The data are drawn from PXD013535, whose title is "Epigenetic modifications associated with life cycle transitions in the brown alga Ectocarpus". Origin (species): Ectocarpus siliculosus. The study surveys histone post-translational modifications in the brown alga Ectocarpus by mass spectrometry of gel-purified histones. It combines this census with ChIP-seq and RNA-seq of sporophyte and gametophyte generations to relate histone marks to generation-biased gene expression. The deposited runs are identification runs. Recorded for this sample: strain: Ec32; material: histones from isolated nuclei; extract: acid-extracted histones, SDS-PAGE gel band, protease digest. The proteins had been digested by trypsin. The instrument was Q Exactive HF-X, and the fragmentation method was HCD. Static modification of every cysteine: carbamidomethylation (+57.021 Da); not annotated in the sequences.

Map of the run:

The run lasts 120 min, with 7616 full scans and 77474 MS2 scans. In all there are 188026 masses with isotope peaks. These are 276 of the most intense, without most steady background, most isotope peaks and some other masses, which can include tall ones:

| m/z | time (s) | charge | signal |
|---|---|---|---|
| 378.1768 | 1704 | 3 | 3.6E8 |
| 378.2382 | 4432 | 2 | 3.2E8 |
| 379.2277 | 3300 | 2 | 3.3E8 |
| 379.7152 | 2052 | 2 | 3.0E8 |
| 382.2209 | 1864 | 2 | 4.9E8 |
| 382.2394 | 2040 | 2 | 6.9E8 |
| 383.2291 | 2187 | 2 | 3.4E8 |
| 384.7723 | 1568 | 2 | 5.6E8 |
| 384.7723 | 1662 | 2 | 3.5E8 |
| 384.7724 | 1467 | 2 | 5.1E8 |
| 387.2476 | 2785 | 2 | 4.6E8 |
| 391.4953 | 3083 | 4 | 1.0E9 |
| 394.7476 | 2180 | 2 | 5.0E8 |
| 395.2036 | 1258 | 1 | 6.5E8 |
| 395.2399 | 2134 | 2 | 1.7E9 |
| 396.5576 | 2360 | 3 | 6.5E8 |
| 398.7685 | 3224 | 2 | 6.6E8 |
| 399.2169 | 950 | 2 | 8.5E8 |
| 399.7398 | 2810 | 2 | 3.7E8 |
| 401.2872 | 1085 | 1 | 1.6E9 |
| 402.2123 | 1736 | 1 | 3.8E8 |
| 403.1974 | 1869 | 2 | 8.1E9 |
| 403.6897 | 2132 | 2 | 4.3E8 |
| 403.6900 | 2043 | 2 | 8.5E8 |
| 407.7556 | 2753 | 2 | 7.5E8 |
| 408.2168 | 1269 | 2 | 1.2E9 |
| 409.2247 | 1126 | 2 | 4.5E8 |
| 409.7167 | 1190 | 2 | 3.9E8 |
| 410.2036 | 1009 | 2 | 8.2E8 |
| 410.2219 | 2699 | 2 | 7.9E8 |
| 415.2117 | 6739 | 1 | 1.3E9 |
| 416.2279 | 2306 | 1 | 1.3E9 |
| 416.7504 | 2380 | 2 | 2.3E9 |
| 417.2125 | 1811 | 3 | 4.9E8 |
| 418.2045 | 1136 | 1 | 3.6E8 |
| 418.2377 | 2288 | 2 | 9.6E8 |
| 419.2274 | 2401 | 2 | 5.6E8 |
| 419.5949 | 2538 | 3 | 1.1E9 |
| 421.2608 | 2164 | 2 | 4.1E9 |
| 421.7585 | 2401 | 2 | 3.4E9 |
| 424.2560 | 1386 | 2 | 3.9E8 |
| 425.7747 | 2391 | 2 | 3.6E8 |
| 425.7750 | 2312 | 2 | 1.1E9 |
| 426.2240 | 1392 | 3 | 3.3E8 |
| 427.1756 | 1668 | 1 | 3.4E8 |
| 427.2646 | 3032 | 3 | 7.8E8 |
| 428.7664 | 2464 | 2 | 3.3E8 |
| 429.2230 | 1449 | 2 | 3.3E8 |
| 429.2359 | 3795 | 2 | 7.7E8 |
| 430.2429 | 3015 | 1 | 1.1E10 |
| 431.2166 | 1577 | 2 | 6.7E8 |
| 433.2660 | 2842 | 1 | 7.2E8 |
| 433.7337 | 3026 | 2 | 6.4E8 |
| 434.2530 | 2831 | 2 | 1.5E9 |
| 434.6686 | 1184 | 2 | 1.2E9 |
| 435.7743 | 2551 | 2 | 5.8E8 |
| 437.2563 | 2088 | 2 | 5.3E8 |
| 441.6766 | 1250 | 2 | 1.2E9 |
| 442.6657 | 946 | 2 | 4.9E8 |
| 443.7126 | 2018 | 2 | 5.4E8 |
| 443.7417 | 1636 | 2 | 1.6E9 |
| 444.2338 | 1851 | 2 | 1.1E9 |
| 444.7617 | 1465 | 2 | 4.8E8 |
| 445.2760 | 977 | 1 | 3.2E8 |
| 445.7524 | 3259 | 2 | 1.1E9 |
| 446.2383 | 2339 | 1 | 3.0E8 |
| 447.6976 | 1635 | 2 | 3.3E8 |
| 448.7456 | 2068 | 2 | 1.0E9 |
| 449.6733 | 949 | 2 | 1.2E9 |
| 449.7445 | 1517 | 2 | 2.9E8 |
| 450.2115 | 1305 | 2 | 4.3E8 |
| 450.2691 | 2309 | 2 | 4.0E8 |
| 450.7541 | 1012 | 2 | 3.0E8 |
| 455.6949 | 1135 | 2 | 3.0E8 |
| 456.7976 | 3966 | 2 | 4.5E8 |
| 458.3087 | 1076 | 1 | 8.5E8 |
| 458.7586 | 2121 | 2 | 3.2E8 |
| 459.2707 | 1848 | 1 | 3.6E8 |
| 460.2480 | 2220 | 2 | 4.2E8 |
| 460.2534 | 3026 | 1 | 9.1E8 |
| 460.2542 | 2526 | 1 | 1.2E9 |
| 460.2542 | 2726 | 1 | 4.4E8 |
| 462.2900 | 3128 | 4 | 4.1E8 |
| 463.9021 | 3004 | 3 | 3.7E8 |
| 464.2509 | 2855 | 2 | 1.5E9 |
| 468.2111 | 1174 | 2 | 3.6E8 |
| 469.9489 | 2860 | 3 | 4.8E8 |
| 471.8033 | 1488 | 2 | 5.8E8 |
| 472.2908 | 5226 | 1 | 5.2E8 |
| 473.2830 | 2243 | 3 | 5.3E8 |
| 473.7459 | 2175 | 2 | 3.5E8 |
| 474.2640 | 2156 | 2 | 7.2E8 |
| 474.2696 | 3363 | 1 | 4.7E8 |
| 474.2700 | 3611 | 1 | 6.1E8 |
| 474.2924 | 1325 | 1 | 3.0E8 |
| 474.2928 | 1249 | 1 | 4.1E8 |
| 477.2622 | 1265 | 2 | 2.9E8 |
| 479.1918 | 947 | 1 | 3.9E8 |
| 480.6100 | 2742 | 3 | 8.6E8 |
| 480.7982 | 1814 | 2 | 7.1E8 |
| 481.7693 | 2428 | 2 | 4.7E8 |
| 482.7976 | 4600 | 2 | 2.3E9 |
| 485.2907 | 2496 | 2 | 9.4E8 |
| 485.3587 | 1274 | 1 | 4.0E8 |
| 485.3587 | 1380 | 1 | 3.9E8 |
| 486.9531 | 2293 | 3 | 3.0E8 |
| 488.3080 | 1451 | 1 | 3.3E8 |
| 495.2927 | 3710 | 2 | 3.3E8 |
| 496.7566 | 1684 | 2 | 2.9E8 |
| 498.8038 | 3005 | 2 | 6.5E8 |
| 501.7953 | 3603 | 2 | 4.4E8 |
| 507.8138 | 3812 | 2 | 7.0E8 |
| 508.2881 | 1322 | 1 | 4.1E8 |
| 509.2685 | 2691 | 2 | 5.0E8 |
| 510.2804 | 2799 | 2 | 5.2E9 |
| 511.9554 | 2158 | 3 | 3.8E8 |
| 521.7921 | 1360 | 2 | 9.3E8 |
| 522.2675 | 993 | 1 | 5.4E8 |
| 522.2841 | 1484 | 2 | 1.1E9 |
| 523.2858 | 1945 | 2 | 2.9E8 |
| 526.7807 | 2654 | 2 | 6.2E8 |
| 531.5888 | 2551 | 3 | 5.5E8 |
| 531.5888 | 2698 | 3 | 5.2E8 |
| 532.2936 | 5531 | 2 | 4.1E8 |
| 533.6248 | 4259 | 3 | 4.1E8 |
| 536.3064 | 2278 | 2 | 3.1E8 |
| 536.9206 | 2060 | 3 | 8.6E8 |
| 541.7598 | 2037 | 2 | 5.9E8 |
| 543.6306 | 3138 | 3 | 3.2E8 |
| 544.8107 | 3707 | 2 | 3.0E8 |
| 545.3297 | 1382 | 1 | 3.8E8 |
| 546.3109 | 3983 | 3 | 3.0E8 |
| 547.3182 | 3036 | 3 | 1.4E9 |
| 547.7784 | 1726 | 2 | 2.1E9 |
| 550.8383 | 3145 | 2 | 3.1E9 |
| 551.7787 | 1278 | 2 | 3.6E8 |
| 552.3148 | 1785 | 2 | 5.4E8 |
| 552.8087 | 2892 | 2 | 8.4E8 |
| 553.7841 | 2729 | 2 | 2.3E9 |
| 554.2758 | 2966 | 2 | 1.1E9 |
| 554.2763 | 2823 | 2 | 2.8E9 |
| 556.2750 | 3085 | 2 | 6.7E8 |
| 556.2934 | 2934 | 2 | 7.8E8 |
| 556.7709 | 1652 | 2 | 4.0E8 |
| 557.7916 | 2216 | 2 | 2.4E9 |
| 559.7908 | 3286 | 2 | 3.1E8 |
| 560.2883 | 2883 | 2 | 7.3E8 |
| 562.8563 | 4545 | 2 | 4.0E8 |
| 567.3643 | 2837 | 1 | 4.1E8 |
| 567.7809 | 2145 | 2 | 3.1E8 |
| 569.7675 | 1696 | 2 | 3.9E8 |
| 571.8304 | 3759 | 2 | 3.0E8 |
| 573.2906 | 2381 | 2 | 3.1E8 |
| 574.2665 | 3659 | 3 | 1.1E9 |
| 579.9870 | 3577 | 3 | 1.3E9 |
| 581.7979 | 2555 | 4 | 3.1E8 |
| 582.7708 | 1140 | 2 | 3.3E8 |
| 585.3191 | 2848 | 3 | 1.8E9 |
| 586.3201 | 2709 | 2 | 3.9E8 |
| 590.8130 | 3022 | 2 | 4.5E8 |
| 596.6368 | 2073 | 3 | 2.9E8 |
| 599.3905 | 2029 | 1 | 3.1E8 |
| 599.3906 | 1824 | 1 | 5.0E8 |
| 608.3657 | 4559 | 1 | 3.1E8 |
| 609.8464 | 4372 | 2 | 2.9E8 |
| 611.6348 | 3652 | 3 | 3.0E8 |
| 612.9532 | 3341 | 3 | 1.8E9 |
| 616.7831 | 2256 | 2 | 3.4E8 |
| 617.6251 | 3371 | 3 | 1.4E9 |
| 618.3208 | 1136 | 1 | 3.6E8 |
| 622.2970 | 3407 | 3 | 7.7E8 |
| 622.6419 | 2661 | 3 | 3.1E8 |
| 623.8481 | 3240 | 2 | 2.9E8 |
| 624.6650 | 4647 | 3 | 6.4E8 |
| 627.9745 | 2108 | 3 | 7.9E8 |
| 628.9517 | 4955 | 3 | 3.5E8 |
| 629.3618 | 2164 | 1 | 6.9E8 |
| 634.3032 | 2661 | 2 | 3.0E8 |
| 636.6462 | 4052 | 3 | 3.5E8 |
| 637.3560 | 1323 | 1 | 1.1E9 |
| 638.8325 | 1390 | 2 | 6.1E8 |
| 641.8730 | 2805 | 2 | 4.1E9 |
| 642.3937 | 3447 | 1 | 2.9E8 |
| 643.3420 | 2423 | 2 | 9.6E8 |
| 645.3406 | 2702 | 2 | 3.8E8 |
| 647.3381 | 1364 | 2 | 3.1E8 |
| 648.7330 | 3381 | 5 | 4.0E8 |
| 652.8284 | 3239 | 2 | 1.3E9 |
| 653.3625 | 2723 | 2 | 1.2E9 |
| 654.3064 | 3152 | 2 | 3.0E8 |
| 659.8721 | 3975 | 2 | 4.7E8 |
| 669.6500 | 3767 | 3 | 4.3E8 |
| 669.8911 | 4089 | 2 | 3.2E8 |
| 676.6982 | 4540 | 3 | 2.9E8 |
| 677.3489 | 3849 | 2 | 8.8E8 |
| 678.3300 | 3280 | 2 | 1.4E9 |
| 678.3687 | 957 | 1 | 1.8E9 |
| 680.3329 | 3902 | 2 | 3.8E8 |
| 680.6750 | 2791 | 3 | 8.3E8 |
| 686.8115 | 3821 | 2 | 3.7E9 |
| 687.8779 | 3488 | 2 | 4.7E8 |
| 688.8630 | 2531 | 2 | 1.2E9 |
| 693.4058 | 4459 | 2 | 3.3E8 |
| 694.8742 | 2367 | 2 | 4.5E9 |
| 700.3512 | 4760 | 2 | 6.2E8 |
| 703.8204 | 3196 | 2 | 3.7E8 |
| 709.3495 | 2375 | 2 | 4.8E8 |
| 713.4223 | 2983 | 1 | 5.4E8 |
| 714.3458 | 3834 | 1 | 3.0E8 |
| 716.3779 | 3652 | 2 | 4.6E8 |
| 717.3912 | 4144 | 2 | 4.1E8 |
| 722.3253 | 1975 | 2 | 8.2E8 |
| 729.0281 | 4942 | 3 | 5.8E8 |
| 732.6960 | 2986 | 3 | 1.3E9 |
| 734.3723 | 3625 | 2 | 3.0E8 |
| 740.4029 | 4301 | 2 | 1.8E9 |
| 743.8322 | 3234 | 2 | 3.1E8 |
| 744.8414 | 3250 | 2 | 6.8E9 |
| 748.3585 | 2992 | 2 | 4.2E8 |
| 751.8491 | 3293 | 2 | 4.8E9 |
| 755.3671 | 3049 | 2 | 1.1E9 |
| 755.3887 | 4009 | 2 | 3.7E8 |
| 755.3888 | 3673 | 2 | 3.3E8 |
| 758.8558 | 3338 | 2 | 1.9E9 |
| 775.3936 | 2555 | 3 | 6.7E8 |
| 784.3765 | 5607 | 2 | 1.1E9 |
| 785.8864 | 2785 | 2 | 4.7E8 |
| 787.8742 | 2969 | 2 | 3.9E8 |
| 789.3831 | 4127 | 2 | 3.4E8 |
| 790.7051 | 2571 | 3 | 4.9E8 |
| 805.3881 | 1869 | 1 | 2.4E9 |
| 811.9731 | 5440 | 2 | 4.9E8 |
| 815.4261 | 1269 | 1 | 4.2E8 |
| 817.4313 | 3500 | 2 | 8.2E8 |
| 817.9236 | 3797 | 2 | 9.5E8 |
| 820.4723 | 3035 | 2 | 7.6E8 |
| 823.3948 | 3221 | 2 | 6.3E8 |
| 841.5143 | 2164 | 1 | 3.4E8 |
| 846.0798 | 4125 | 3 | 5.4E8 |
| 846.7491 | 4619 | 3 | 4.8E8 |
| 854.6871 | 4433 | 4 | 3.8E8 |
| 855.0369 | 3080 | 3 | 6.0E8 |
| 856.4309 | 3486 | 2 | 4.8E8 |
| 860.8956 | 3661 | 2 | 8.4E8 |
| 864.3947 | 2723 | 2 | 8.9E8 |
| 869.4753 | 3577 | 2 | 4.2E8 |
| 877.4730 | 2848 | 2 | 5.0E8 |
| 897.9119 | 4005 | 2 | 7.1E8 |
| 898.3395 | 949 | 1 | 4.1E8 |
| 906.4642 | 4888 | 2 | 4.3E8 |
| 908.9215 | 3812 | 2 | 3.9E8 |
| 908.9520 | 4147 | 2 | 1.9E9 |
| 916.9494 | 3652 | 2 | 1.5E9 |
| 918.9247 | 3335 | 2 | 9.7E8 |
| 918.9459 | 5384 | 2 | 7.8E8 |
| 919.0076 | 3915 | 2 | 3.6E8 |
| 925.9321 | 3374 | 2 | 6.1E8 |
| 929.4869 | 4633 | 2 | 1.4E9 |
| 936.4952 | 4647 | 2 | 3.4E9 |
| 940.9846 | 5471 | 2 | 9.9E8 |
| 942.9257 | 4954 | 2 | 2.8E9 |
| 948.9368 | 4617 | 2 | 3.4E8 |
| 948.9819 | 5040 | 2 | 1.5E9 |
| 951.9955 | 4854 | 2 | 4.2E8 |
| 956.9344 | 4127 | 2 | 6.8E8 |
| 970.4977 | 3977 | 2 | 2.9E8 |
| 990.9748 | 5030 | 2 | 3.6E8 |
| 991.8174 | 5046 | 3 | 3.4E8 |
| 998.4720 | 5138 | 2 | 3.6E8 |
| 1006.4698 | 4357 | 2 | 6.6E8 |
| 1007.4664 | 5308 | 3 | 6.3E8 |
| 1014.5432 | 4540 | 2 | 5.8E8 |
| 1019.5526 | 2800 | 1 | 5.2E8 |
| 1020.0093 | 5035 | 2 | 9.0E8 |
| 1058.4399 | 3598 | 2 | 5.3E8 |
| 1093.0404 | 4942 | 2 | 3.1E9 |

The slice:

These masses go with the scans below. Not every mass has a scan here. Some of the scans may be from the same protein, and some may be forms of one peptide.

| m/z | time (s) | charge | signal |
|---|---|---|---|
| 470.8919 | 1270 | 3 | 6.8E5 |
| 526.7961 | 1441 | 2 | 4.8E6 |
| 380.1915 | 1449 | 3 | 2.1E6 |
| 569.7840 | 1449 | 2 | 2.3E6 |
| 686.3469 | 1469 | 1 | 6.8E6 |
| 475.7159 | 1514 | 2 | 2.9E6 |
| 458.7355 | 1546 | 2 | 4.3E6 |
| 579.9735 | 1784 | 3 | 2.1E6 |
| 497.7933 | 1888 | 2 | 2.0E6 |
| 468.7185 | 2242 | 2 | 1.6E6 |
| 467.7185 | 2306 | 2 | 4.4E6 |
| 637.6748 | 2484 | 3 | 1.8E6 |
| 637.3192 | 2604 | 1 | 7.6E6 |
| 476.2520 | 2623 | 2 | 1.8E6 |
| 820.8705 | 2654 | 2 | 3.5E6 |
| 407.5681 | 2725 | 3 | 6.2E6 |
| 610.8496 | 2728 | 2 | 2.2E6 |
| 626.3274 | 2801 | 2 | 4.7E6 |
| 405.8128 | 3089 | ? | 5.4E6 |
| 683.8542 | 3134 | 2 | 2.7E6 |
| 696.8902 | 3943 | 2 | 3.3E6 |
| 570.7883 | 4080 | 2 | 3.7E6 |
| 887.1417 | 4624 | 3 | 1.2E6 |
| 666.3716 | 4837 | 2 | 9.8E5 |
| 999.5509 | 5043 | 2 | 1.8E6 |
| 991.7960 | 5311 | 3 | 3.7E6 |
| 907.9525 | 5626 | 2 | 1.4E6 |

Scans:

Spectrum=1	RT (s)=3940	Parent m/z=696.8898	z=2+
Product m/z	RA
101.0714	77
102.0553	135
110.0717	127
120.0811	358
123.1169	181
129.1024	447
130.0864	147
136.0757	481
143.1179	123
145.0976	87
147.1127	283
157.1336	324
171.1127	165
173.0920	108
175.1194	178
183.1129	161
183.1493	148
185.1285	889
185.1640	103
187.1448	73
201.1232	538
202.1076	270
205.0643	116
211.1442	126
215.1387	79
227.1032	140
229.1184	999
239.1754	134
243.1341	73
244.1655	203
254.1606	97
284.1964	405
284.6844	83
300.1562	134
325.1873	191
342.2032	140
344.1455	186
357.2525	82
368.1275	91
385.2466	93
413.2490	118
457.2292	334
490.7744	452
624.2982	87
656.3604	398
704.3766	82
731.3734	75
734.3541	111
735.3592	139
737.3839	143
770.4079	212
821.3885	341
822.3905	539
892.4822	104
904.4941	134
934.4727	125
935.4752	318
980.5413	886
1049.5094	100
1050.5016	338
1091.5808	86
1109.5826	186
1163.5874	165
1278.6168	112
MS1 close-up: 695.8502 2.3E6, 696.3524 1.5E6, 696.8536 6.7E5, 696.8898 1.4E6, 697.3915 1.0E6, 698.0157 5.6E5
Candidate peptides: {"LAVEPLNPSDLPK": "99%"}
Protein: Snu114, GTPase of the U5 snRNP particle (Snu114, D8LIZ9)
Marked peaks: 185.13 = b2; 980.54 = y9; 490.77 = y9^2; 129.10 = y1-H2O; 284.20 = b3; 656.36 = y6; 157.13 = a2; 147.11 = y1; 770.41 = y7; 244.17 = y2; 325.19 = internal-PLN; 1109.58 = y10; 130.09 = y1-NH3; 102.06 = imm. E; 300.16 = internal-AVE; 624.30 = internal-PLNPSD; 1091.58 = y10-H2O; 357.25 = y3
Likely interfering peptide: LDLDISSEELEK/2 at m/z 695.85, with 229.12 = b2; 342.20 = b3; 457.23 = b4; 734.35 = y6; 821.39 = y7; 934.47 = y8

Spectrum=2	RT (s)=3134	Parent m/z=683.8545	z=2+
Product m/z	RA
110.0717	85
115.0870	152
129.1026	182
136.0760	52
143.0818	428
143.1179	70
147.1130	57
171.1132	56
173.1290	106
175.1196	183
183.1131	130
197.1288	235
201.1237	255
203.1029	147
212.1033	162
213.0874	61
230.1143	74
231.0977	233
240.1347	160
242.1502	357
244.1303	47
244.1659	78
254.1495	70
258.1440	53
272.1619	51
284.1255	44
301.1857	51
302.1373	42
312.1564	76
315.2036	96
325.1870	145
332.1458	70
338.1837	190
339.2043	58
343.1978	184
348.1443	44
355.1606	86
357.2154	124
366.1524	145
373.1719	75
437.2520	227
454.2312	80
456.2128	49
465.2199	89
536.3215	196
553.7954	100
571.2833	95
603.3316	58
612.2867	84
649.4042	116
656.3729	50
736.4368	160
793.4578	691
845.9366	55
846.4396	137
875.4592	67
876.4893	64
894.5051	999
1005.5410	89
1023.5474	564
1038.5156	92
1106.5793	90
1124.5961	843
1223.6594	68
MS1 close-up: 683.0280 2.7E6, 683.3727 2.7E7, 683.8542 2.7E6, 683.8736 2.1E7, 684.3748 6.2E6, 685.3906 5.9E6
Candidate peptides: {"GTAVYTSSWVAPK": "90%"}
Protein: Gfo/Idh/MocA-like oxidoreductase N-terminal domain-containing protein (Esi_0197_0044, D8LHN4)
Marked peaks: 129.10 = y1-H2O; 212.10 = b3-H2O; 315.20 = y3; 1038.52 = y9; 244.17 = y2; 230.11 = b3; 875.46 = y8; 147.11 = y1; 136.08 = imm. Y
Likely interfering peptide: AAVTETGSLVVYR/2 at m/z 683.37, with 143.08 = b2; 175.12 = y1; 242.15 = b3; 338.18 = y2; 343.20 = b4; 437.25 = y3; 536.32 = y4; 649.40 = y5; 736.44 = y6; 793.46 = y7; 894.51 = y8; 1023.55 = y9; 1124.60 = y10; 1223.66 = y11

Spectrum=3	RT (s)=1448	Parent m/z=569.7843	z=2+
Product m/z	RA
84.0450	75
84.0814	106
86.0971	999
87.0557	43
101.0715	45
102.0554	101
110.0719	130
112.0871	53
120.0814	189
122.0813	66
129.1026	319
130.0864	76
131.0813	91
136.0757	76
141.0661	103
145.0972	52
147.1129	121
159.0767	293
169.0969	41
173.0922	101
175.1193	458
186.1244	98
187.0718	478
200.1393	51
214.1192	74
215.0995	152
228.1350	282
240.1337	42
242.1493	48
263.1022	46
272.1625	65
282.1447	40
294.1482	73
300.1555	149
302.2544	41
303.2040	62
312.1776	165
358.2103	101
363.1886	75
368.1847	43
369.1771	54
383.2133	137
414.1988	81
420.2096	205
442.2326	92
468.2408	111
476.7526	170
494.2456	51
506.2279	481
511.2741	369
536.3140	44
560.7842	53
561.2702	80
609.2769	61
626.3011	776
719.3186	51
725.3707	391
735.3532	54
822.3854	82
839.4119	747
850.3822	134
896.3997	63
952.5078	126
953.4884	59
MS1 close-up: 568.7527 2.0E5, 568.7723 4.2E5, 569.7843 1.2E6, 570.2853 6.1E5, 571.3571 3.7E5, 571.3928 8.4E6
Candidate peptides: {"GEINVDQAHR": "99%"}
Protein: Gfo/Idh/MocA-like oxidoreductase N-terminal domain-containing protein (Esi_0197_0044, D8LHN4)
Marked peaks: 86.10 = imm. L/I; 626.30 = y5; 839.41 = y7; 187.07 = b2; 175.12 = y1; 725.37 = y6; 511.27 = y4; 159.08 = a2; 228.14 = internal-IN; 420.21 = y7^2; 476.75 = y8^2; 312.18 = y2; 300.16 = b3; 383.21 = y3; 110.07 = imm. H; 468.24 = y8-NH3^2; 102.06 = imm. E; 186.12 = internal-NV-CO; 442.23 = internal-INVD; 822.39 = y7-NH3; 414.20 = b4; 561.27 = precursor-NH3^2; 363.19 = y6^2; 84.05 = imm. E-H2O; 214.12 = internal-NV; 272.16 = a3; 609.28 = y5-NH3; 560.78 = precursor-H2O^2; 112.09 = imm. R-NH3; 200.14 = internal-IN-CO; 494.25 = y4-NH3; 101.07 = imm. Q; 87.06 = imm. N; 282.14 = b3-H2O

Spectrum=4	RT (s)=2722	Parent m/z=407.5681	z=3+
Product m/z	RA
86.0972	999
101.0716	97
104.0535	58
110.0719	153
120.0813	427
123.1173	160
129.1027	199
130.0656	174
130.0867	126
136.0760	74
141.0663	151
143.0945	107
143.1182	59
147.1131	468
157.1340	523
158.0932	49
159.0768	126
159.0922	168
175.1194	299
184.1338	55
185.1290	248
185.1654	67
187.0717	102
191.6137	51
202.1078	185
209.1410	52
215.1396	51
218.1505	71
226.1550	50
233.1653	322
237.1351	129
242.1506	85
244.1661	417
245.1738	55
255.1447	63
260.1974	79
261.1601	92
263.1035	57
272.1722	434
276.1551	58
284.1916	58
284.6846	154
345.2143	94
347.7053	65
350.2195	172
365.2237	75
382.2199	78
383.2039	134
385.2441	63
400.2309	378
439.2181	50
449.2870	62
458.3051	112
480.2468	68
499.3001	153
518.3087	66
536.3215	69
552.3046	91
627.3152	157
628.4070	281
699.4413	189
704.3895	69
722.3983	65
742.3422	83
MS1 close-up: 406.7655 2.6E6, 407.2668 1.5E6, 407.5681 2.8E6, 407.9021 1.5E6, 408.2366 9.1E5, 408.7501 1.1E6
Candidate peptides: {"LVHVSWVQPR": "99%"}
Protein: 26S proteasome subunit like protein (Esi_0280_0027, D7FUW8)
Marked peaks: 86.10 = imm. L/I; 272.17 = y2; 400.23 = y3; 175.12 = y1; 350.22 = b3; 159.09 = imm. W; 110.07 = imm. H; 499.30 = y4; 383.20 = y3-NH3; 101.07 = imm. Q; 382.22 = y3-H2O; 536.32 = b5; 704.39 = b6-H2O; 185.17 = a2; 518.31 = b5-H2O; 722.40 = b6; 255.14 = y2-NH3; 449.29 = b4; 158.09 = y1-NH3
Likely interfering peptide: LAGILTPK/2 at m/z 406.77, with 147.11 = y1; 185.13 = b2; 242.15 = b3; 244.17 = y2; 345.21 = y3; 628.41 = y6; 699.44 = y7

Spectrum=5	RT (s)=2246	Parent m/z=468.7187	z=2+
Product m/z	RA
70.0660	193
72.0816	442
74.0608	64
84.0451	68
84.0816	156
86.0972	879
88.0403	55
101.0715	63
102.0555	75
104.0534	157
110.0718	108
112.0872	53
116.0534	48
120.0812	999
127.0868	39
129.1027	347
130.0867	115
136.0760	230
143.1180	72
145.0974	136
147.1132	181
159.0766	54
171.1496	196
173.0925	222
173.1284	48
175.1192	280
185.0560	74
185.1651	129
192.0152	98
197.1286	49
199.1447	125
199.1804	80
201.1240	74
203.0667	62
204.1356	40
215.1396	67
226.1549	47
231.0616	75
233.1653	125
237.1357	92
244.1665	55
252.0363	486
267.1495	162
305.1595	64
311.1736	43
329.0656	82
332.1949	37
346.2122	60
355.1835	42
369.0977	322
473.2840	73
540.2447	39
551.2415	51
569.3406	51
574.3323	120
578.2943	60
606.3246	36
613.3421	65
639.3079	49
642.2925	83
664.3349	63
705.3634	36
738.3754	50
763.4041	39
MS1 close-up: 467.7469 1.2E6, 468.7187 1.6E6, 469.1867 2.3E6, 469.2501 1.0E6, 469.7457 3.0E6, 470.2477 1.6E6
Candidate peptides: {"FFYM(ox)GQK": "30%", "none of these": "70%"}
Protein: Gfo/Idh/MocA-like oxidoreductase N-terminal domain-containing protein (Esi_0197_0044, D8LHN4), if the peptide is right
Marked peaks: 120.08 = imm. F; 129.10 = y1-H2O; 136.08 = imm. Y; 147.11 = y1; 267.15 = a2; 104.05 = imm. M; 84.08 = imm. K-NH3; 130.09 = y1-NH3; 642.29 = y5; 84.05 = imm. Q-NH3; 101.07 = imm. Q; 578.29 = y5-CH4SO; 332.19 = y3

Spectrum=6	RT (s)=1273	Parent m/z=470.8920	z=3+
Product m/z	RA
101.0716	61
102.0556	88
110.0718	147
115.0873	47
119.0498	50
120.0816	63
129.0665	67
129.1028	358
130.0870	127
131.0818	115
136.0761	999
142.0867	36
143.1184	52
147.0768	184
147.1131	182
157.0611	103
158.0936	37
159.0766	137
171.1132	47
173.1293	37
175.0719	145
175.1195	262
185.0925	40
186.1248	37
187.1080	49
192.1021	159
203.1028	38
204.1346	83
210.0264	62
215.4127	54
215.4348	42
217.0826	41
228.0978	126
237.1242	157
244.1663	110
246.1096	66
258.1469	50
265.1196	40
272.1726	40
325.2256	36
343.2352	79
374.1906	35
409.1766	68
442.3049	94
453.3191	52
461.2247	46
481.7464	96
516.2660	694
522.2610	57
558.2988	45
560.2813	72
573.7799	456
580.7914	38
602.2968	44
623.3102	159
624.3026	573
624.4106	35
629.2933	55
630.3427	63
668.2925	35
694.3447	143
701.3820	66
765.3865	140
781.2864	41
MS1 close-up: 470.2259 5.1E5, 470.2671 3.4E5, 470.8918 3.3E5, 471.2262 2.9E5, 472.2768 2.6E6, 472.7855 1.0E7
Candidate peptides: {"YTDTRVDEQQR": "99%"}
Protein: Snu114, GTPase of the U5 snRNP particle (Snu114, D8LIZ9)
Marked peaks: 136.08 = imm. Y; 516.27 = y8^2; 624.30 = y10^2; 573.78 = y9^2; 175.12 = y1; 237.12 = a2; 102.06 = imm. E; 560.28 = y4; 101.07 = imm. Q; 217.08 = internal-TD; 265.12 = b2; 158.09 = y1-NH3

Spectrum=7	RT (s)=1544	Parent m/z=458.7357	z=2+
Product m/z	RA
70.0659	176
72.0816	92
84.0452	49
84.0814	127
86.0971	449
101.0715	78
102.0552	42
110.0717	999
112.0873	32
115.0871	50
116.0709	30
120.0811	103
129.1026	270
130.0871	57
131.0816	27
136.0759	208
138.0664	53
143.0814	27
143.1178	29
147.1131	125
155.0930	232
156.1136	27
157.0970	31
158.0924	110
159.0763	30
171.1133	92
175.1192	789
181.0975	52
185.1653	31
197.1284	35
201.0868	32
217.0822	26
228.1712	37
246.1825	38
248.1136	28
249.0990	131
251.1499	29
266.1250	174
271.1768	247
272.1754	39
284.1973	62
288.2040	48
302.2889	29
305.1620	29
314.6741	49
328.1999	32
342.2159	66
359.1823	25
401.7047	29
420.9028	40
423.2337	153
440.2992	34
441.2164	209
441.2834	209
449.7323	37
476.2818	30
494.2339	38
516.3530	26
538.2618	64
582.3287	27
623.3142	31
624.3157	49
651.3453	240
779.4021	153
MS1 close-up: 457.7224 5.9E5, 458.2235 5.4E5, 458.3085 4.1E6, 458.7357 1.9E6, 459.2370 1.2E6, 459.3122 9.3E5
Candidate peptides: {"HQLDTFR": "99%"}
Protein: Gfo/Idh/MocA-like oxidoreductase N-terminal domain-containing protein (Esi_0197_0044, D8LHN4)
Marked peaks: 110.07 = imm. H; 175.12 = y1; 86.10 = imm. L/I; 651.35 = y5; 266.13 = b2; 423.23 = y3; 779.40 = y6; 249.10 = b2-NH3; 158.09 = y1-NH3; 120.08 = imm. F; 101.07 = imm. Q; 538.26 = y4; 84.05 = imm. Q-NH3; 494.23 = b4; 449.73 = precursor-H2O^2; 112.09 = imm. R-NH3; 305.16 = y2-NH3; 248.11 = b2-H2O; 217.08 = internal-DT

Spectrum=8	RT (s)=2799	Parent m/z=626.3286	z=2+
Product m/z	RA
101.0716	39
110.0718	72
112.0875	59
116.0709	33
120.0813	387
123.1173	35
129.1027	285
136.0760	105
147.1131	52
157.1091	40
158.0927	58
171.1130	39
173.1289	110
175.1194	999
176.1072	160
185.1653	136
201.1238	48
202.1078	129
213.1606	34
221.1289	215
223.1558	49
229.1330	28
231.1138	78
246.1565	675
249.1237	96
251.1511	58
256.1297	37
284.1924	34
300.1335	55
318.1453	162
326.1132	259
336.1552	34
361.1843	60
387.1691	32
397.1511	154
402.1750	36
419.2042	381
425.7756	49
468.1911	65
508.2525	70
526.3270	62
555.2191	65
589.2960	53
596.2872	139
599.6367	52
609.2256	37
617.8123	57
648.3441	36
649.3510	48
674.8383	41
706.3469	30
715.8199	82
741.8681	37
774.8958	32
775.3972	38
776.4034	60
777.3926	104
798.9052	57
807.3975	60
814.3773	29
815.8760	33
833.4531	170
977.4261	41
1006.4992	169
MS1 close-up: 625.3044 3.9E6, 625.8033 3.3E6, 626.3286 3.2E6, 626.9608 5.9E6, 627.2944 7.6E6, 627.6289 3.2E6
Candidate peptides: {"RFDPIYVDAR": "90%"}
Protein: Gfo/Idh/MocA-like oxidoreductase N-terminal domain-containing protein (Esi_0197_0044, D8LHN4)
Marked peaks: 175.12 = y1; 246.16 = y2; 120.08 = imm. F; 419.20 = b3; 833.45 = y7; 1006.50 = b8; 136.08 = imm. Y; 361.18 = y3; 112.09 = imm. R-NH3; 158.09 = y1-NH3; 617.81 = precursor-NH3^2; 157.11 = y1-H2O; 402.18 = b3-NH3; 229.13 = y2-NH3

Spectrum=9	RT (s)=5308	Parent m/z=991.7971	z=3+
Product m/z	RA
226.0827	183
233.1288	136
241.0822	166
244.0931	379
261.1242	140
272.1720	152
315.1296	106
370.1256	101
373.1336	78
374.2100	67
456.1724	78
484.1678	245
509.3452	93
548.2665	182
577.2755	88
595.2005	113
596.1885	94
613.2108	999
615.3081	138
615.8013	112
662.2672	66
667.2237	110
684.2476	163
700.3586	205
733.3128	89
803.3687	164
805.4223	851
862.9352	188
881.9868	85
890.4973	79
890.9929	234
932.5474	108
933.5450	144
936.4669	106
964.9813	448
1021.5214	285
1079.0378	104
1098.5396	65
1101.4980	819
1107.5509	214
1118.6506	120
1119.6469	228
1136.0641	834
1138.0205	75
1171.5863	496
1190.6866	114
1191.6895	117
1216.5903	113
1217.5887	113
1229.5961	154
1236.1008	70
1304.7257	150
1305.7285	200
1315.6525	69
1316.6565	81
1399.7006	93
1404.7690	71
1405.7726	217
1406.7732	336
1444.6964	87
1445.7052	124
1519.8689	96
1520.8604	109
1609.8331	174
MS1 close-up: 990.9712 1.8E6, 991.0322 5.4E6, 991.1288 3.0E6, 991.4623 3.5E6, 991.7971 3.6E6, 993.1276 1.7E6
Candidate peptides: not identified

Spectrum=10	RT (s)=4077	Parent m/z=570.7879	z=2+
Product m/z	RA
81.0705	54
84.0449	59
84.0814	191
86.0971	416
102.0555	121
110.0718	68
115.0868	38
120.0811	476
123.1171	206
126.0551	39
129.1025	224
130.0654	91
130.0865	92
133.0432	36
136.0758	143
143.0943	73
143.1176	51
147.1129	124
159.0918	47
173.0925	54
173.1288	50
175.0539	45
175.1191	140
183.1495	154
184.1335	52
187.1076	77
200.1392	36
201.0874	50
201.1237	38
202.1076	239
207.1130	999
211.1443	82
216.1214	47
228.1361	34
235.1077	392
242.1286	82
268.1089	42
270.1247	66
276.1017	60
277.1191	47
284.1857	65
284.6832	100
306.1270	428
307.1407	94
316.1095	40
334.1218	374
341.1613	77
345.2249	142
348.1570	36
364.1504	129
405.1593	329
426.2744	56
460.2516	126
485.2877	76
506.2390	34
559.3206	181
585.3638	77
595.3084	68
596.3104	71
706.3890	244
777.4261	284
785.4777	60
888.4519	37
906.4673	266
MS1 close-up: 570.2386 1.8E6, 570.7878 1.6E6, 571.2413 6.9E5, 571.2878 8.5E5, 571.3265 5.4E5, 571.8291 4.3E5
Candidate peptides: {"SFEAFVDAVR": "99%"}
Protein: Gfo/Idh/MocA-like oxidoreductase N-terminal domain-containing protein (Esi_0197_0044, D8LHN4)
Marked peaks: 207.11 = a2; 120.08 = imm. F; 235.11 = b2; 777.43 = y7; 906.47 = y8; 706.39 = y6; 559.32 = y5; 345.22 = y3; 175.12 = y1; 364.15 = b3; 460.25 = y4; 102.06 = imm. E; 84.04 = imm. E-H2O; 888.45 = y8-H2O; 348.16 = internal-FEA

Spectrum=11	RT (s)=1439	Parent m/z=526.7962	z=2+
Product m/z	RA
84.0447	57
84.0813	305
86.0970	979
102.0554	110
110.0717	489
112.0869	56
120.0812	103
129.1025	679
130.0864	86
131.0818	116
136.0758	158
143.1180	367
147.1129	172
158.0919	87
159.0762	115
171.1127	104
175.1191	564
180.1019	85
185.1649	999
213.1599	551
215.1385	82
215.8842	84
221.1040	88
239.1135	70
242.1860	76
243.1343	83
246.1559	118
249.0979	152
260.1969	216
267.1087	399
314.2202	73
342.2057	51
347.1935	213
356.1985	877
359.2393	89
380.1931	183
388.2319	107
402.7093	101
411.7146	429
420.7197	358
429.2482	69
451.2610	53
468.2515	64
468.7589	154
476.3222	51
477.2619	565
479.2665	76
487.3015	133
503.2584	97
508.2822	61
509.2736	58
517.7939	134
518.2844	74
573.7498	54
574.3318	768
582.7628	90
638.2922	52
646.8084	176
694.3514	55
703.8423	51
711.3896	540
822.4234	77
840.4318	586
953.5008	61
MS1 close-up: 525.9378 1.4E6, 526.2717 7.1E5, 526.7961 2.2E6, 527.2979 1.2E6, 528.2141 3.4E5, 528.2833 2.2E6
Candidate peptides: {"VLEHSQLAR": "99%"}
Protein: 26S proteasome subunit like protein (Esi_0280_0027, D7FUW8)
Marked peaks: 185.16 = a2; 86.10 = imm. L/I; 356.20 = y6^2; 574.33 = y5; 840.43 = y7; 477.26 = y8^2; 175.12 = y1; 213.16 = b2; 711.39 = y6; 110.07 = imm. H; 411.71 = y7-H2O^2; 267.11 = internal-EH; 420.72 = y7^2; 347.19 = y6-H2O^2; 380.19 = internal-LEH; 249.10 = internal-EH-H2O; 517.79 = precursor-H2O^2; 487.30 = y4; 246.16 = y2; 102.06 = imm. E; 359.24 = y3; 158.09 = y1-NH3; 243.13 = internal-LE; 215.14 = internal-LE-CO; 822.42 = y7-H2O; 479.27 = b4; 518.28 = precursor-NH3^2; 239.11 = internal-EH-CO; 468.25 = y8-H2O^2; 84.04 = imm. E-H2O; 112.09 = imm. R-NH3; 694.35 = b6; 342.21 = b3

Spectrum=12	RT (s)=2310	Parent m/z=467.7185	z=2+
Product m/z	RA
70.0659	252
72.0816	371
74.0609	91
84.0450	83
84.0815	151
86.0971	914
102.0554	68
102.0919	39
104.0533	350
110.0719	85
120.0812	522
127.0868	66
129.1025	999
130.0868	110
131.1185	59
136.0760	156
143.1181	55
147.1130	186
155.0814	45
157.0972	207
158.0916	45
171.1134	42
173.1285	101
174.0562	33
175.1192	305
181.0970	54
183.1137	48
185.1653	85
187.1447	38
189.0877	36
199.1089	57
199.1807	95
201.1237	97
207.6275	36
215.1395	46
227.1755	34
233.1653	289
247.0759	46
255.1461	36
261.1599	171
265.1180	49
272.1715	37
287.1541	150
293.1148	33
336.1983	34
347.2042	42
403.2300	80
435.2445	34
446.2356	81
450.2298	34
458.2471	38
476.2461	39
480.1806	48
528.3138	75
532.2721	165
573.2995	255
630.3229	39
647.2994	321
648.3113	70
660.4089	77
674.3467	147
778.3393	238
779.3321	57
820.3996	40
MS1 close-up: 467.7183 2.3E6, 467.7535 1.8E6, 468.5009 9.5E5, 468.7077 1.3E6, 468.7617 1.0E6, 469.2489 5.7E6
Candidate peptides: {"GVMDEVER": "99%"}
Protein: 26S proteasome subunit like protein (Esi_0280_0027, D7FUW8)
Marked peaks: 129.10 = a2; 72.08 = imm. V; 104.05 = imm. M; 647.30 = y5; 175.12 = y1; 778.34 = y6; 157.10 = b2; 532.27 = y4; 84.05 = imm. E-H2O; 403.23 = y3; 102.06 = imm. E; 158.09 = y1-NH3

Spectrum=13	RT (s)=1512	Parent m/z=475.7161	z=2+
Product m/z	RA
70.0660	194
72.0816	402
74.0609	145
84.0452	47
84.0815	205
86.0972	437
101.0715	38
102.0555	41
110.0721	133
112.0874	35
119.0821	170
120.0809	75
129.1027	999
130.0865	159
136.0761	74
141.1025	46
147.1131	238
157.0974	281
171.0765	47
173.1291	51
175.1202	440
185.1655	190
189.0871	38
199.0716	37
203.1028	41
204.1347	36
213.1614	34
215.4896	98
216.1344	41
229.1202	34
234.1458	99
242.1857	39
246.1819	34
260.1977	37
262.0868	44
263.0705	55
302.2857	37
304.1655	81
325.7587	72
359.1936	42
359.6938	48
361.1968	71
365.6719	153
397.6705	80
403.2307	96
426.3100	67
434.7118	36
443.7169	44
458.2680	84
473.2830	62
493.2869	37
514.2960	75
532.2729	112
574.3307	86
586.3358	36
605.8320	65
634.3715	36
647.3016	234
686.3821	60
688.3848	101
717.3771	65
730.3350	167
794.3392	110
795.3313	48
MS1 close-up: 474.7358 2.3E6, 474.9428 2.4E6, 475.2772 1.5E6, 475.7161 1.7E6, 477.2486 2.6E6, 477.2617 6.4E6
Relative to scan 12, the neutral mass is about 16.00 Da heavier. Shared peaks include scan 12's b2, y1, y3, y4 and y5. Shifted by that mass: scan 12's y6 to 794.34.
Candidate peptides: {"GVM(ox)DEVER": "99%"}
Protein: 26S proteasome subunit like protein (Esi_0280_0027, D7FUW8)
Marked peaks: 129.10 = a2; 175.12 = y1; 72.08 = imm. V; 157.10 = b2; 647.30 = y5; 730.34 = y6-CH4SO; 365.67 = y6-CH4SO^2; 532.27 = y4; 794.34 = y6; 403.23 = y3; 304.17 = y2; 397.67 = y6^2; 84.05 = imm. E-H2O; 443.72 = precursor-CH4SO^2; 102.06 = imm. E; 112.09 = imm. R-NH3

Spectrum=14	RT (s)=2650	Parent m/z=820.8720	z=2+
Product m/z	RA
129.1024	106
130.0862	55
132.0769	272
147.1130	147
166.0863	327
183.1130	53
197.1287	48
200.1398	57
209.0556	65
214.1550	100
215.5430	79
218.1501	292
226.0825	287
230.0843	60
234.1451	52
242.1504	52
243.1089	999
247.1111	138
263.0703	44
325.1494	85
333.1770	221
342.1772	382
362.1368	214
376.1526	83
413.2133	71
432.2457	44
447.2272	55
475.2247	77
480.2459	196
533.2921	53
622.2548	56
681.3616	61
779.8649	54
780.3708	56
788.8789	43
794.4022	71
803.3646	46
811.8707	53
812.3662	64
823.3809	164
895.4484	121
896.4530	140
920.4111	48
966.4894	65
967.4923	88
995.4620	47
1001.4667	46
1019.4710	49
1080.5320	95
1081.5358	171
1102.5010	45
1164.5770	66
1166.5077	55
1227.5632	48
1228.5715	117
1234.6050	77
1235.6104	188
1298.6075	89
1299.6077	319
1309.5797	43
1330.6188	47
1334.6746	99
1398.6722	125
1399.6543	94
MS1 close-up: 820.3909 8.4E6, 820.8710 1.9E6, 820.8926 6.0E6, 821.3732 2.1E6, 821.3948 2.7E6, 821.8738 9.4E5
Candidate peptides: {"QIEAGM(ox)ATPETFDSK": "50%", "none of these": "50%"}
Protein: Gfo/Idh/MocA-like oxidoreductase N-terminal domain-containing protein (Esi_0197_0044, D8LHN4), if the peptide is right
Marked peaks: 823.38 = y7; 147.11 = y1; 129.10 = y1-H2O; 214.16 = a2; 812.37 = precursor-NH3^2; 130.09 = y1-NH3; 811.87 = precursor-H2O^2; 234.15 = y2; 242.15 = b2; 995.46 = y9; 788.88 = precursor-CH4SO^2

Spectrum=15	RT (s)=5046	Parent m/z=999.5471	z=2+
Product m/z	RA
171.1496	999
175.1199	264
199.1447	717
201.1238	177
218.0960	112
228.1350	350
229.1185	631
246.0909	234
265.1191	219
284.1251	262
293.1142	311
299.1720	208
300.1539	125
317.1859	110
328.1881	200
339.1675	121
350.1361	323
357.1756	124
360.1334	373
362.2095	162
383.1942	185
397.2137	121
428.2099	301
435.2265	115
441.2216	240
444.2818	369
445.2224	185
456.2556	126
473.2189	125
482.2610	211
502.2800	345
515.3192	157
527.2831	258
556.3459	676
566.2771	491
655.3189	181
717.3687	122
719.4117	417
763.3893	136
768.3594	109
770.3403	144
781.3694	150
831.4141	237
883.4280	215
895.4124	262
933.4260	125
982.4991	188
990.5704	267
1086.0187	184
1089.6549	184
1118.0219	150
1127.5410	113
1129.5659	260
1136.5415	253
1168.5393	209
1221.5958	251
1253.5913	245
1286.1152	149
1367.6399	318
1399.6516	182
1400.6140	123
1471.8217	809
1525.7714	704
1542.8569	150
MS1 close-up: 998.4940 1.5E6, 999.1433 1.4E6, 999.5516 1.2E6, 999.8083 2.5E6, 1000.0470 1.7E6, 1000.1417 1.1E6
Candidate peptides: {"VEVQAPADVVSAIYPALQK": "90%"}
Protein: Snu114, GTPase of the U5 snRNP particle (Snu114, D8LIZ9)
Marked peaks: 1471.82 = y14; 556.35 = y5; 229.12 = b2; 719.41 = y6; 990.57 = y9; 284.13 = internal-PAD; 527.28 = b5; 482.26 = internal-PADVV; 299.17 = internal-VQA; 328.19 = b3; 383.19 = internal-PADV; 201.12 = a2; 1542.86 = y15; 357.18 = internal-EVQ; 339.17 = internal-EVQ-H2O; 435.23 = internal-SAIY
Likely interfering peptide: NMGGLPDALFVIDVDHER/2 at m/z 999.49, with 175.12 = y1; 246.09 = b2; 360.13 = b4; 441.22 = y3; 473.22 = b5; 655.32 = y5; 770.34 = y6; 883.43 = y7; 982.50 = y8; 1129.57 = y9; 1525.77 = y13

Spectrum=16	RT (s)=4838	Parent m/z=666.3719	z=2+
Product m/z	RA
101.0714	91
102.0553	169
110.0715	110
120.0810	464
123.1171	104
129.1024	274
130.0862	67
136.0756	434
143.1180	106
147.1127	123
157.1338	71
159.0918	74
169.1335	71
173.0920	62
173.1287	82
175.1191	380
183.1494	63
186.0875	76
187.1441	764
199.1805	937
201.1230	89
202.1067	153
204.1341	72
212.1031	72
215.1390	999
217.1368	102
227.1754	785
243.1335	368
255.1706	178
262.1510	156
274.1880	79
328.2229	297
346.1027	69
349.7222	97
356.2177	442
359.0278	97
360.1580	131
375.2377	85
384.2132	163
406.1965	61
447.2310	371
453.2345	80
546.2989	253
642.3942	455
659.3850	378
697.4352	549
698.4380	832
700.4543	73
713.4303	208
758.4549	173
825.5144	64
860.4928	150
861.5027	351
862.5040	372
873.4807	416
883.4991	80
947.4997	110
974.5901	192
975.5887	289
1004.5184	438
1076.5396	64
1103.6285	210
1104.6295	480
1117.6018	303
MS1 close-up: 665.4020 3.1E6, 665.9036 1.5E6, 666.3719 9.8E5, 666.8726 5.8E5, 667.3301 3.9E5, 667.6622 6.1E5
Candidate peptides: {"TLLMDVLVGQSR": "99%"}
Protein: Snu114, GTPase of the U5 snRNP particle (Snu114, D8LIZ9)
Marked peaks: 215.14 = b2; 187.14 = a2; 1004.52 = y9; 873.48 = y8; 175.12 = y1; 659.39 = y6; 447.23 = y4; 1117.60 = y10; 328.22 = b3; 546.30 = y5; 758.45 = y7; 262.15 = y2; 360.16 = internal-LMD; 101.07 = imm. Q

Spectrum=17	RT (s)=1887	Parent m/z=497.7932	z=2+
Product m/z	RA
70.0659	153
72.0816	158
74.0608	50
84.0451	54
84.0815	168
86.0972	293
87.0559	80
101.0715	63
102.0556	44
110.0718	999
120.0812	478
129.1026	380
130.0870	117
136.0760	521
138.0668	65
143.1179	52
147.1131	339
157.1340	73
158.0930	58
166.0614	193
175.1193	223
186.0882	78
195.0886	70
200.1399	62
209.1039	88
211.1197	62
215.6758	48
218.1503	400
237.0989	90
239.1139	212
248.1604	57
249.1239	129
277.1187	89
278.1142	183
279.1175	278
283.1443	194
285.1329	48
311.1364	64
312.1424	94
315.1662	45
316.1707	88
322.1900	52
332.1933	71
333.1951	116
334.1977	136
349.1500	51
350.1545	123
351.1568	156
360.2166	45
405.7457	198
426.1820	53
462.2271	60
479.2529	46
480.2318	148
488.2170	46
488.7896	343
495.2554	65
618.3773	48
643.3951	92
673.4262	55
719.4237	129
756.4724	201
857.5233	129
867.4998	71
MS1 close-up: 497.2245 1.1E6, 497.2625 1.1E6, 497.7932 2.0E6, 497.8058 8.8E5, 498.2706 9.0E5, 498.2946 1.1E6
Candidate peptides: {"HTLAQLGVR": "98%"}
Protein: Snu114, GTPase of the U5 snRNP particle (Snu114, D8LIZ9)
Marked peaks: 110.07 = imm. H; 488.79 = precursor-H2O^2; 86.10 = imm. L/I; 175.12 = y1; 239.11 = b2; 756.47 = y7; 72.08 = imm. V; 857.52 = y8; 643.40 = y6; 101.07 = imm. Q; 211.12 = a2; 158.09 = y1-NH3; 84.05 = imm. Q-NH3; 74.06 = imm. T

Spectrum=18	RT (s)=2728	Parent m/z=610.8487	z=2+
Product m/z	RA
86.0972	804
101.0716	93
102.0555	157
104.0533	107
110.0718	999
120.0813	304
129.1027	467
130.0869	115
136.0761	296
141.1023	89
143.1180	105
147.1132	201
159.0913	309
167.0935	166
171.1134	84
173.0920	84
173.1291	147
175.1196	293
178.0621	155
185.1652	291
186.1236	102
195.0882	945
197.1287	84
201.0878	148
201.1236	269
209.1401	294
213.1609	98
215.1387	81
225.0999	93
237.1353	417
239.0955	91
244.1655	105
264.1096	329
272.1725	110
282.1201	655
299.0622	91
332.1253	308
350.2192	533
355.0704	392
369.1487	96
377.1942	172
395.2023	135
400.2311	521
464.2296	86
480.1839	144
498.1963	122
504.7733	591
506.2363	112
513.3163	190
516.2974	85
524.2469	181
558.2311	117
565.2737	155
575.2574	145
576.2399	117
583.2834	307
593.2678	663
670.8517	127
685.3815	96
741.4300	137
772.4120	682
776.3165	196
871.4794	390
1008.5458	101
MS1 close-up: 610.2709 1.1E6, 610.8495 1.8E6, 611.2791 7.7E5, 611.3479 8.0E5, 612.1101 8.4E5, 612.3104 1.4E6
The same neutral mass as scan 4, in a different charge state and at about the same time. Shared peaks include scan 4's b3, y1, y2 and y3.
Candidate peptides: {"LVHVSWVQPR": "99%"}
Protein: 26S proteasome subunit like protein (Esi_0280_0027, D7FUW8)
Marked peaks: 110.07 = imm. H; 86.10 = imm. L/I; 772.41 = y6; 504.77 = y8^2; 350.22 = b3; 400.23 = y3; 871.48 = y7; 159.09 = imm. W; 175.12 = y1; 185.17 = a2; 272.17 = y2; 1008.55 = y8; 213.16 = b2; 685.38 = y5; 101.07 = imm. Q

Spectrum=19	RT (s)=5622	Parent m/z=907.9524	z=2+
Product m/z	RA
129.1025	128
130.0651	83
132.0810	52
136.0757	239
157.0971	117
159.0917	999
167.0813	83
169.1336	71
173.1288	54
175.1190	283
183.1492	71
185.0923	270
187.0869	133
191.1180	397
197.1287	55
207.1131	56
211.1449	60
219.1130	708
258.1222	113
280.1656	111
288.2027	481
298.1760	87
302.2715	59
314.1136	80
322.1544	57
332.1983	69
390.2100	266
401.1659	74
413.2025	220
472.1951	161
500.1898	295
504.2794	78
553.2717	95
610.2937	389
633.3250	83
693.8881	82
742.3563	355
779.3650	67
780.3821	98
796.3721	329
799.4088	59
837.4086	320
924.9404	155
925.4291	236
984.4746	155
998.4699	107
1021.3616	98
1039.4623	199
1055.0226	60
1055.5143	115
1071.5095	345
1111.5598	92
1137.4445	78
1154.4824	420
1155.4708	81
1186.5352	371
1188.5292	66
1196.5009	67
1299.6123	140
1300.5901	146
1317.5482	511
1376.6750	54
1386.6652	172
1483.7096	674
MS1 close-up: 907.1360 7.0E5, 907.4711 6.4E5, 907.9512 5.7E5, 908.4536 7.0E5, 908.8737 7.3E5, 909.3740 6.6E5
Candidate peptides: {"AFIPSIDSFGFETDLR": "99%"}
Protein: Snu114, GTPase of the U5 snRNP particle (Snu114, D8LIZ9)
Marked peaks: 219.11 = b2; 1483.71 = y13; 288.20 = y2; 191.12 = a2; 1186.54 = y10; 742.36 = y13^2; 1071.51 = y9; 837.41 = y7; 175.12 = y1; 413.20 = internal-PSID; 1386.67 = y12; 984.47 = y8; 1299.61 = y11; 280.17 = internal-IPS-H2O; 780.38 = y6; 298.18 = internal-IPS; 633.33 = y5; 504.28 = y4; 332.20 = b3

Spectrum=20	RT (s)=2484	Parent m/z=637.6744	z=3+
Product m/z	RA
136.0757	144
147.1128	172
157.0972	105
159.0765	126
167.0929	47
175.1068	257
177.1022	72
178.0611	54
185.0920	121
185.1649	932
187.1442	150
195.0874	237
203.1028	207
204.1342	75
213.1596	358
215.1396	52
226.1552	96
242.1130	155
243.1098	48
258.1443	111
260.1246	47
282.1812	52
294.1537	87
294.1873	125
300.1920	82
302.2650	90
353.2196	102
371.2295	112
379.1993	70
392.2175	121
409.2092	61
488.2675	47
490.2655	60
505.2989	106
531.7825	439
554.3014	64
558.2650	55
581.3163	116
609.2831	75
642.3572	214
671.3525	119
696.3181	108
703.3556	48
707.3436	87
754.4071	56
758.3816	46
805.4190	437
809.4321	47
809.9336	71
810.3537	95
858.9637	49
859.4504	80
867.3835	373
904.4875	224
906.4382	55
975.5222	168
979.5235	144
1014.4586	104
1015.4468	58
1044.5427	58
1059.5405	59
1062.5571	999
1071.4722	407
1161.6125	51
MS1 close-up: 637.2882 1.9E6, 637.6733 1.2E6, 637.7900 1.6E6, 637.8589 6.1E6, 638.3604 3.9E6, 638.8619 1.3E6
Candidate peptides: {"GHVVQDAPKPGAPFYTVK": "90%"}
Protein: Snu114, GTPase of the U5 snRNP particle (Snu114, D8LIZ9)
Marked peaks: 195.09 = b2; 147.11 = y1; 136.08 = imm. Y; 979.52 = y9; 294.15 = b3; 707.34 = b7; 809.93 = y15^2 M+1; 490.27 = y9^2; 754.41 = y6; 858.96 = y16^2; 167.09 = a2; 809.43 = y15^2
Likely interfering peptide: LVSAVYHLSTGK/2 at m/z 637.86, with 204.13 = y2; 213.16 = b2; 300.19 = b3; 371.23 = b4; 505.30 = y5; 642.36 = y6; 805.42 = y7; 904.49 = y8; 975.52 = y9; 1062.56 = y10

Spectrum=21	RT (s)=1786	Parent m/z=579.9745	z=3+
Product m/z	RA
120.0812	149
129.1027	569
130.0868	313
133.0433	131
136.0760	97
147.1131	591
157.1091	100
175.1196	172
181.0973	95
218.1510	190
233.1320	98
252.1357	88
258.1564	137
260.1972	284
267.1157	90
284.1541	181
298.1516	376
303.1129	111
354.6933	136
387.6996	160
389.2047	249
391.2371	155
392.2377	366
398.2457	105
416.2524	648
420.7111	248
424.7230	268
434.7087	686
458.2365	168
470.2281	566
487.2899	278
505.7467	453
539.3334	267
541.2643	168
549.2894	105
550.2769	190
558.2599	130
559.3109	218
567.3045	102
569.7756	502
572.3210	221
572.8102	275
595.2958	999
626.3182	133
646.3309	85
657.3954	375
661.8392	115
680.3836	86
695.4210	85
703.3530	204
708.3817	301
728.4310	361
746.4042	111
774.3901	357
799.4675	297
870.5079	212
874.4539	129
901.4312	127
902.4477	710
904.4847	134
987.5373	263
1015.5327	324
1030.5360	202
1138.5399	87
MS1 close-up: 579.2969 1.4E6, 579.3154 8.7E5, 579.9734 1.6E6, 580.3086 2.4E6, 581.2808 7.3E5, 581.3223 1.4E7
Candidate peptides: no confident match

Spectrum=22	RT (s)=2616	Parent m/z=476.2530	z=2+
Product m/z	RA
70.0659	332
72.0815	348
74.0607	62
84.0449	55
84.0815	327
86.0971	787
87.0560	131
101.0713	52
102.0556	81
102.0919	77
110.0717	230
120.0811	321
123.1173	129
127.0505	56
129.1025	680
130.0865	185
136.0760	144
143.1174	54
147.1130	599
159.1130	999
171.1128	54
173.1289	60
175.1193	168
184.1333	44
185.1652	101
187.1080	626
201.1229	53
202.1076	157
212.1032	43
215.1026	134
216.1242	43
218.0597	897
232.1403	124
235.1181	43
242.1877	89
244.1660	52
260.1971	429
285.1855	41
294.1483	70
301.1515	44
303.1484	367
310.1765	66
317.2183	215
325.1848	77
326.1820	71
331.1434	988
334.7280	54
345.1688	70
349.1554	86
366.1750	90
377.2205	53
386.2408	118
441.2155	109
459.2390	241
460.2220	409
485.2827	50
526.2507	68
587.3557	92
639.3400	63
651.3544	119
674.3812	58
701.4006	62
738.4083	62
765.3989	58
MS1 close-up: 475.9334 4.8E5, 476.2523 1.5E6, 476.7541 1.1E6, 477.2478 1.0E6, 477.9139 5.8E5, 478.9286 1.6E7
Candidate peptides: {"SVNPLFM(ox)K": "99%"}
Protein: Gfo/Idh/MocA-like oxidoreductase N-terminal domain-containing protein (Esi_0197_0044, D8LHN4)
Marked peaks: 159.11 = a2; 86.10 = imm. L/I; 129.10 = y1-H2O; 187.11 = b2; 147.11 = y1; 72.08 = imm. V; 70.07 = imm. P; 84.08 = imm. K-NH3; 120.08 = imm. F; 130.09 = y1-NH3; 87.06 = imm. N; 651.35 = y5; 441.22 = y3; 587.36 = y5-CH4SO; 325.18 = internal-NPL; 326.18 = y5^2; 294.15 = y2; 701.40 = y6-CH4SO; 765.40 = y6; 377.22 = y3-CH4SO; 301.15 = b3

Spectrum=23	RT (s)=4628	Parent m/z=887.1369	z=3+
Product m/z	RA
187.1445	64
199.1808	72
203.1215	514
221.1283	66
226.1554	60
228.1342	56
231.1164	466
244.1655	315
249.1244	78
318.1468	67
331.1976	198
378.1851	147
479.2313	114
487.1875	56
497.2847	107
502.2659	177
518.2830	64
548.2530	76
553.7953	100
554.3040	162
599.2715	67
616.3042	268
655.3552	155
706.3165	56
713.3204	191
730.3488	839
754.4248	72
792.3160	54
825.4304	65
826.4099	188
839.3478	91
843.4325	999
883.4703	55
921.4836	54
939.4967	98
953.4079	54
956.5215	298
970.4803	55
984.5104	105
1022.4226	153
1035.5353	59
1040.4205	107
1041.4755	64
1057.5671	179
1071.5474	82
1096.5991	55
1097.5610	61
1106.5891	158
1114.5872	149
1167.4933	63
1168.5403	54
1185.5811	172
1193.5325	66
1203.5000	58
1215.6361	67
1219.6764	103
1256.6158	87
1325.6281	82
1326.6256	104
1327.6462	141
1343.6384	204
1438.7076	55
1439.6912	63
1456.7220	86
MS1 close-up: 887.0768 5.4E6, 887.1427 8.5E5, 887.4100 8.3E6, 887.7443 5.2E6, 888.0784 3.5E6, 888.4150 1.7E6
Candidate peptides: {"LVHTLEEVNALIAANSTEVTGPPQR": "99%"}
Protein: Snu114, GTPase of the U5 snRNP particle (Snu114, D8LIZ9)
Marked peaks: 1185.58 = y11; 554.30 = y5; 1106.59 = b10; 655.36 = y6; 1327.65 = y13; 497.28 = y4; 984.51 = y9; 1219.68 = b11; 553.80 = b10^2; 1256.62 = y12; 1071.55 = y10; 754.42 = y7; 1215.64 = y23-NH3^2; 518.28 = b9^2; 1035.54 = b9; 883.47 = y8; 1168.54 = y11-NH3

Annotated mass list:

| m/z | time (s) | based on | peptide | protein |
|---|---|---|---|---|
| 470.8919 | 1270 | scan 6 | YTDTRVDEQQR | Snu114 |
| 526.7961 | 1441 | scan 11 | VLEHSQLAR | 26S proteasome subunit like protein (D7FUW8) |
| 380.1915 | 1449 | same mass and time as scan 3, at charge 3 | GEINVDQAHR | Gfo/Idh/MocA-like oxidoreductase N-terminal domain-containing protein (D8LHN4) |
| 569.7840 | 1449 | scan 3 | GEINVDQAHR | Gfo/Idh/MocA-like oxidoreductase N-terminal domain-containing protein (D8LHN4) |
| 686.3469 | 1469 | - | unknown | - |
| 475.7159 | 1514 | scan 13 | GVM(ox)DEVER | 26S proteasome subunit like protein (D7FUW8) |
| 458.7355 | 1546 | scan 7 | HQLDTFR | Gfo/Idh/MocA-like oxidoreductase N-terminal domain-containing protein (D8LHN4) |
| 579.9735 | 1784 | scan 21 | unknown | - |
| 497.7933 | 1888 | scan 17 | HTLAQLGVR | Snu114 |
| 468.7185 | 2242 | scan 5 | FFYM(ox)GQK (only a guess) | Gfo/Idh/MocA-like oxidoreductase N-terminal domain-containing protein (D8LHN4), if the peptide is right |
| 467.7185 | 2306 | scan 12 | GVMDEVER | 26S proteasome subunit like protein (D7FUW8) |
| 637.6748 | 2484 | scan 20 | GHVVQDAPKPGAPFYTVK | Snu114 |
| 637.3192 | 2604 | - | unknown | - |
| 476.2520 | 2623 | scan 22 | SVNPLFM(ox)K | Gfo/Idh/MocA-like oxidoreductase N-terminal domain-containing protein (D8LHN4) |
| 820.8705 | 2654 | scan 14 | QIEAGM(ox)ATPETFDSK (only a guess) | Gfo/Idh/MocA-like oxidoreductase N-terminal domain-containing protein (D8LHN4), if the peptide is right |
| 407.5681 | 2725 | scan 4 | LVHVSWVQPR | 26S proteasome subunit like protein (D7FUW8) |
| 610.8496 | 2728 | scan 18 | LVHVSWVQPR | 26S proteasome subunit like protein (D7FUW8) |
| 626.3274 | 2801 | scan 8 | RFDPIYVDAR | Gfo/Idh/MocA-like oxidoreductase N-terminal domain-containing protein (D8LHN4) |
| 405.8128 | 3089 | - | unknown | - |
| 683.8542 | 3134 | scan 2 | GTAVYTSSWVAPK | Gfo/Idh/MocA-like oxidoreductase N-terminal domain-containing protein (D8LHN4) |
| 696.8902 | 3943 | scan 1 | LAVEPLNPSDLPK | Snu114 |
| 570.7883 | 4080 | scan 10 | SFEAFVDAVR | Gfo/Idh/MocA-like oxidoreductase N-terminal domain-containing protein (D8LHN4) |
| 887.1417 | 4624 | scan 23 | LVHTLEEVNALIAANSTEVTGPPQR | Snu114 |
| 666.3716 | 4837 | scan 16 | TLLMDVLVGQSR | Snu114 |
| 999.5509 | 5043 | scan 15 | VEVQAPADVVSAIYPALQK | Snu114 |
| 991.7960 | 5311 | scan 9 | unknown | - |
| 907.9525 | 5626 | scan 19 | AFIPSIDSFGFETDLR | Snu114 |

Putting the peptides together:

- Scans 1, 6, 15, 16, 17, 19, 20 and 23: 8 peptides of Snu114, GTPase of the U5 snRNP particle (Snu114, D8LIZ9). These scans cover residues 146-157, 169-179, 280-304, 399-407, 600-612, 844-862 and 865-898 of its 984 residues.
- Scans 2, 3, 7, 8, 10 and 22: 6 peptides of Gfo/Idh/MocA-like oxidoreductase N-terminal domain-containing protein (Esi_0197_0044, D8LHN4). These scans cover residues 214-223, 244-250, 310-322, 338-347, 360-367 and 385-394 of its 457 residues. Scans 5 and 14 may belong here too.
- Scans 4, 11, 12, 13 and 18: 3 peptides of 26S proteasome subunit like protein (Esi_0280_0027, D7FUW8). These scans cover residues 325-351 of its 379 residues.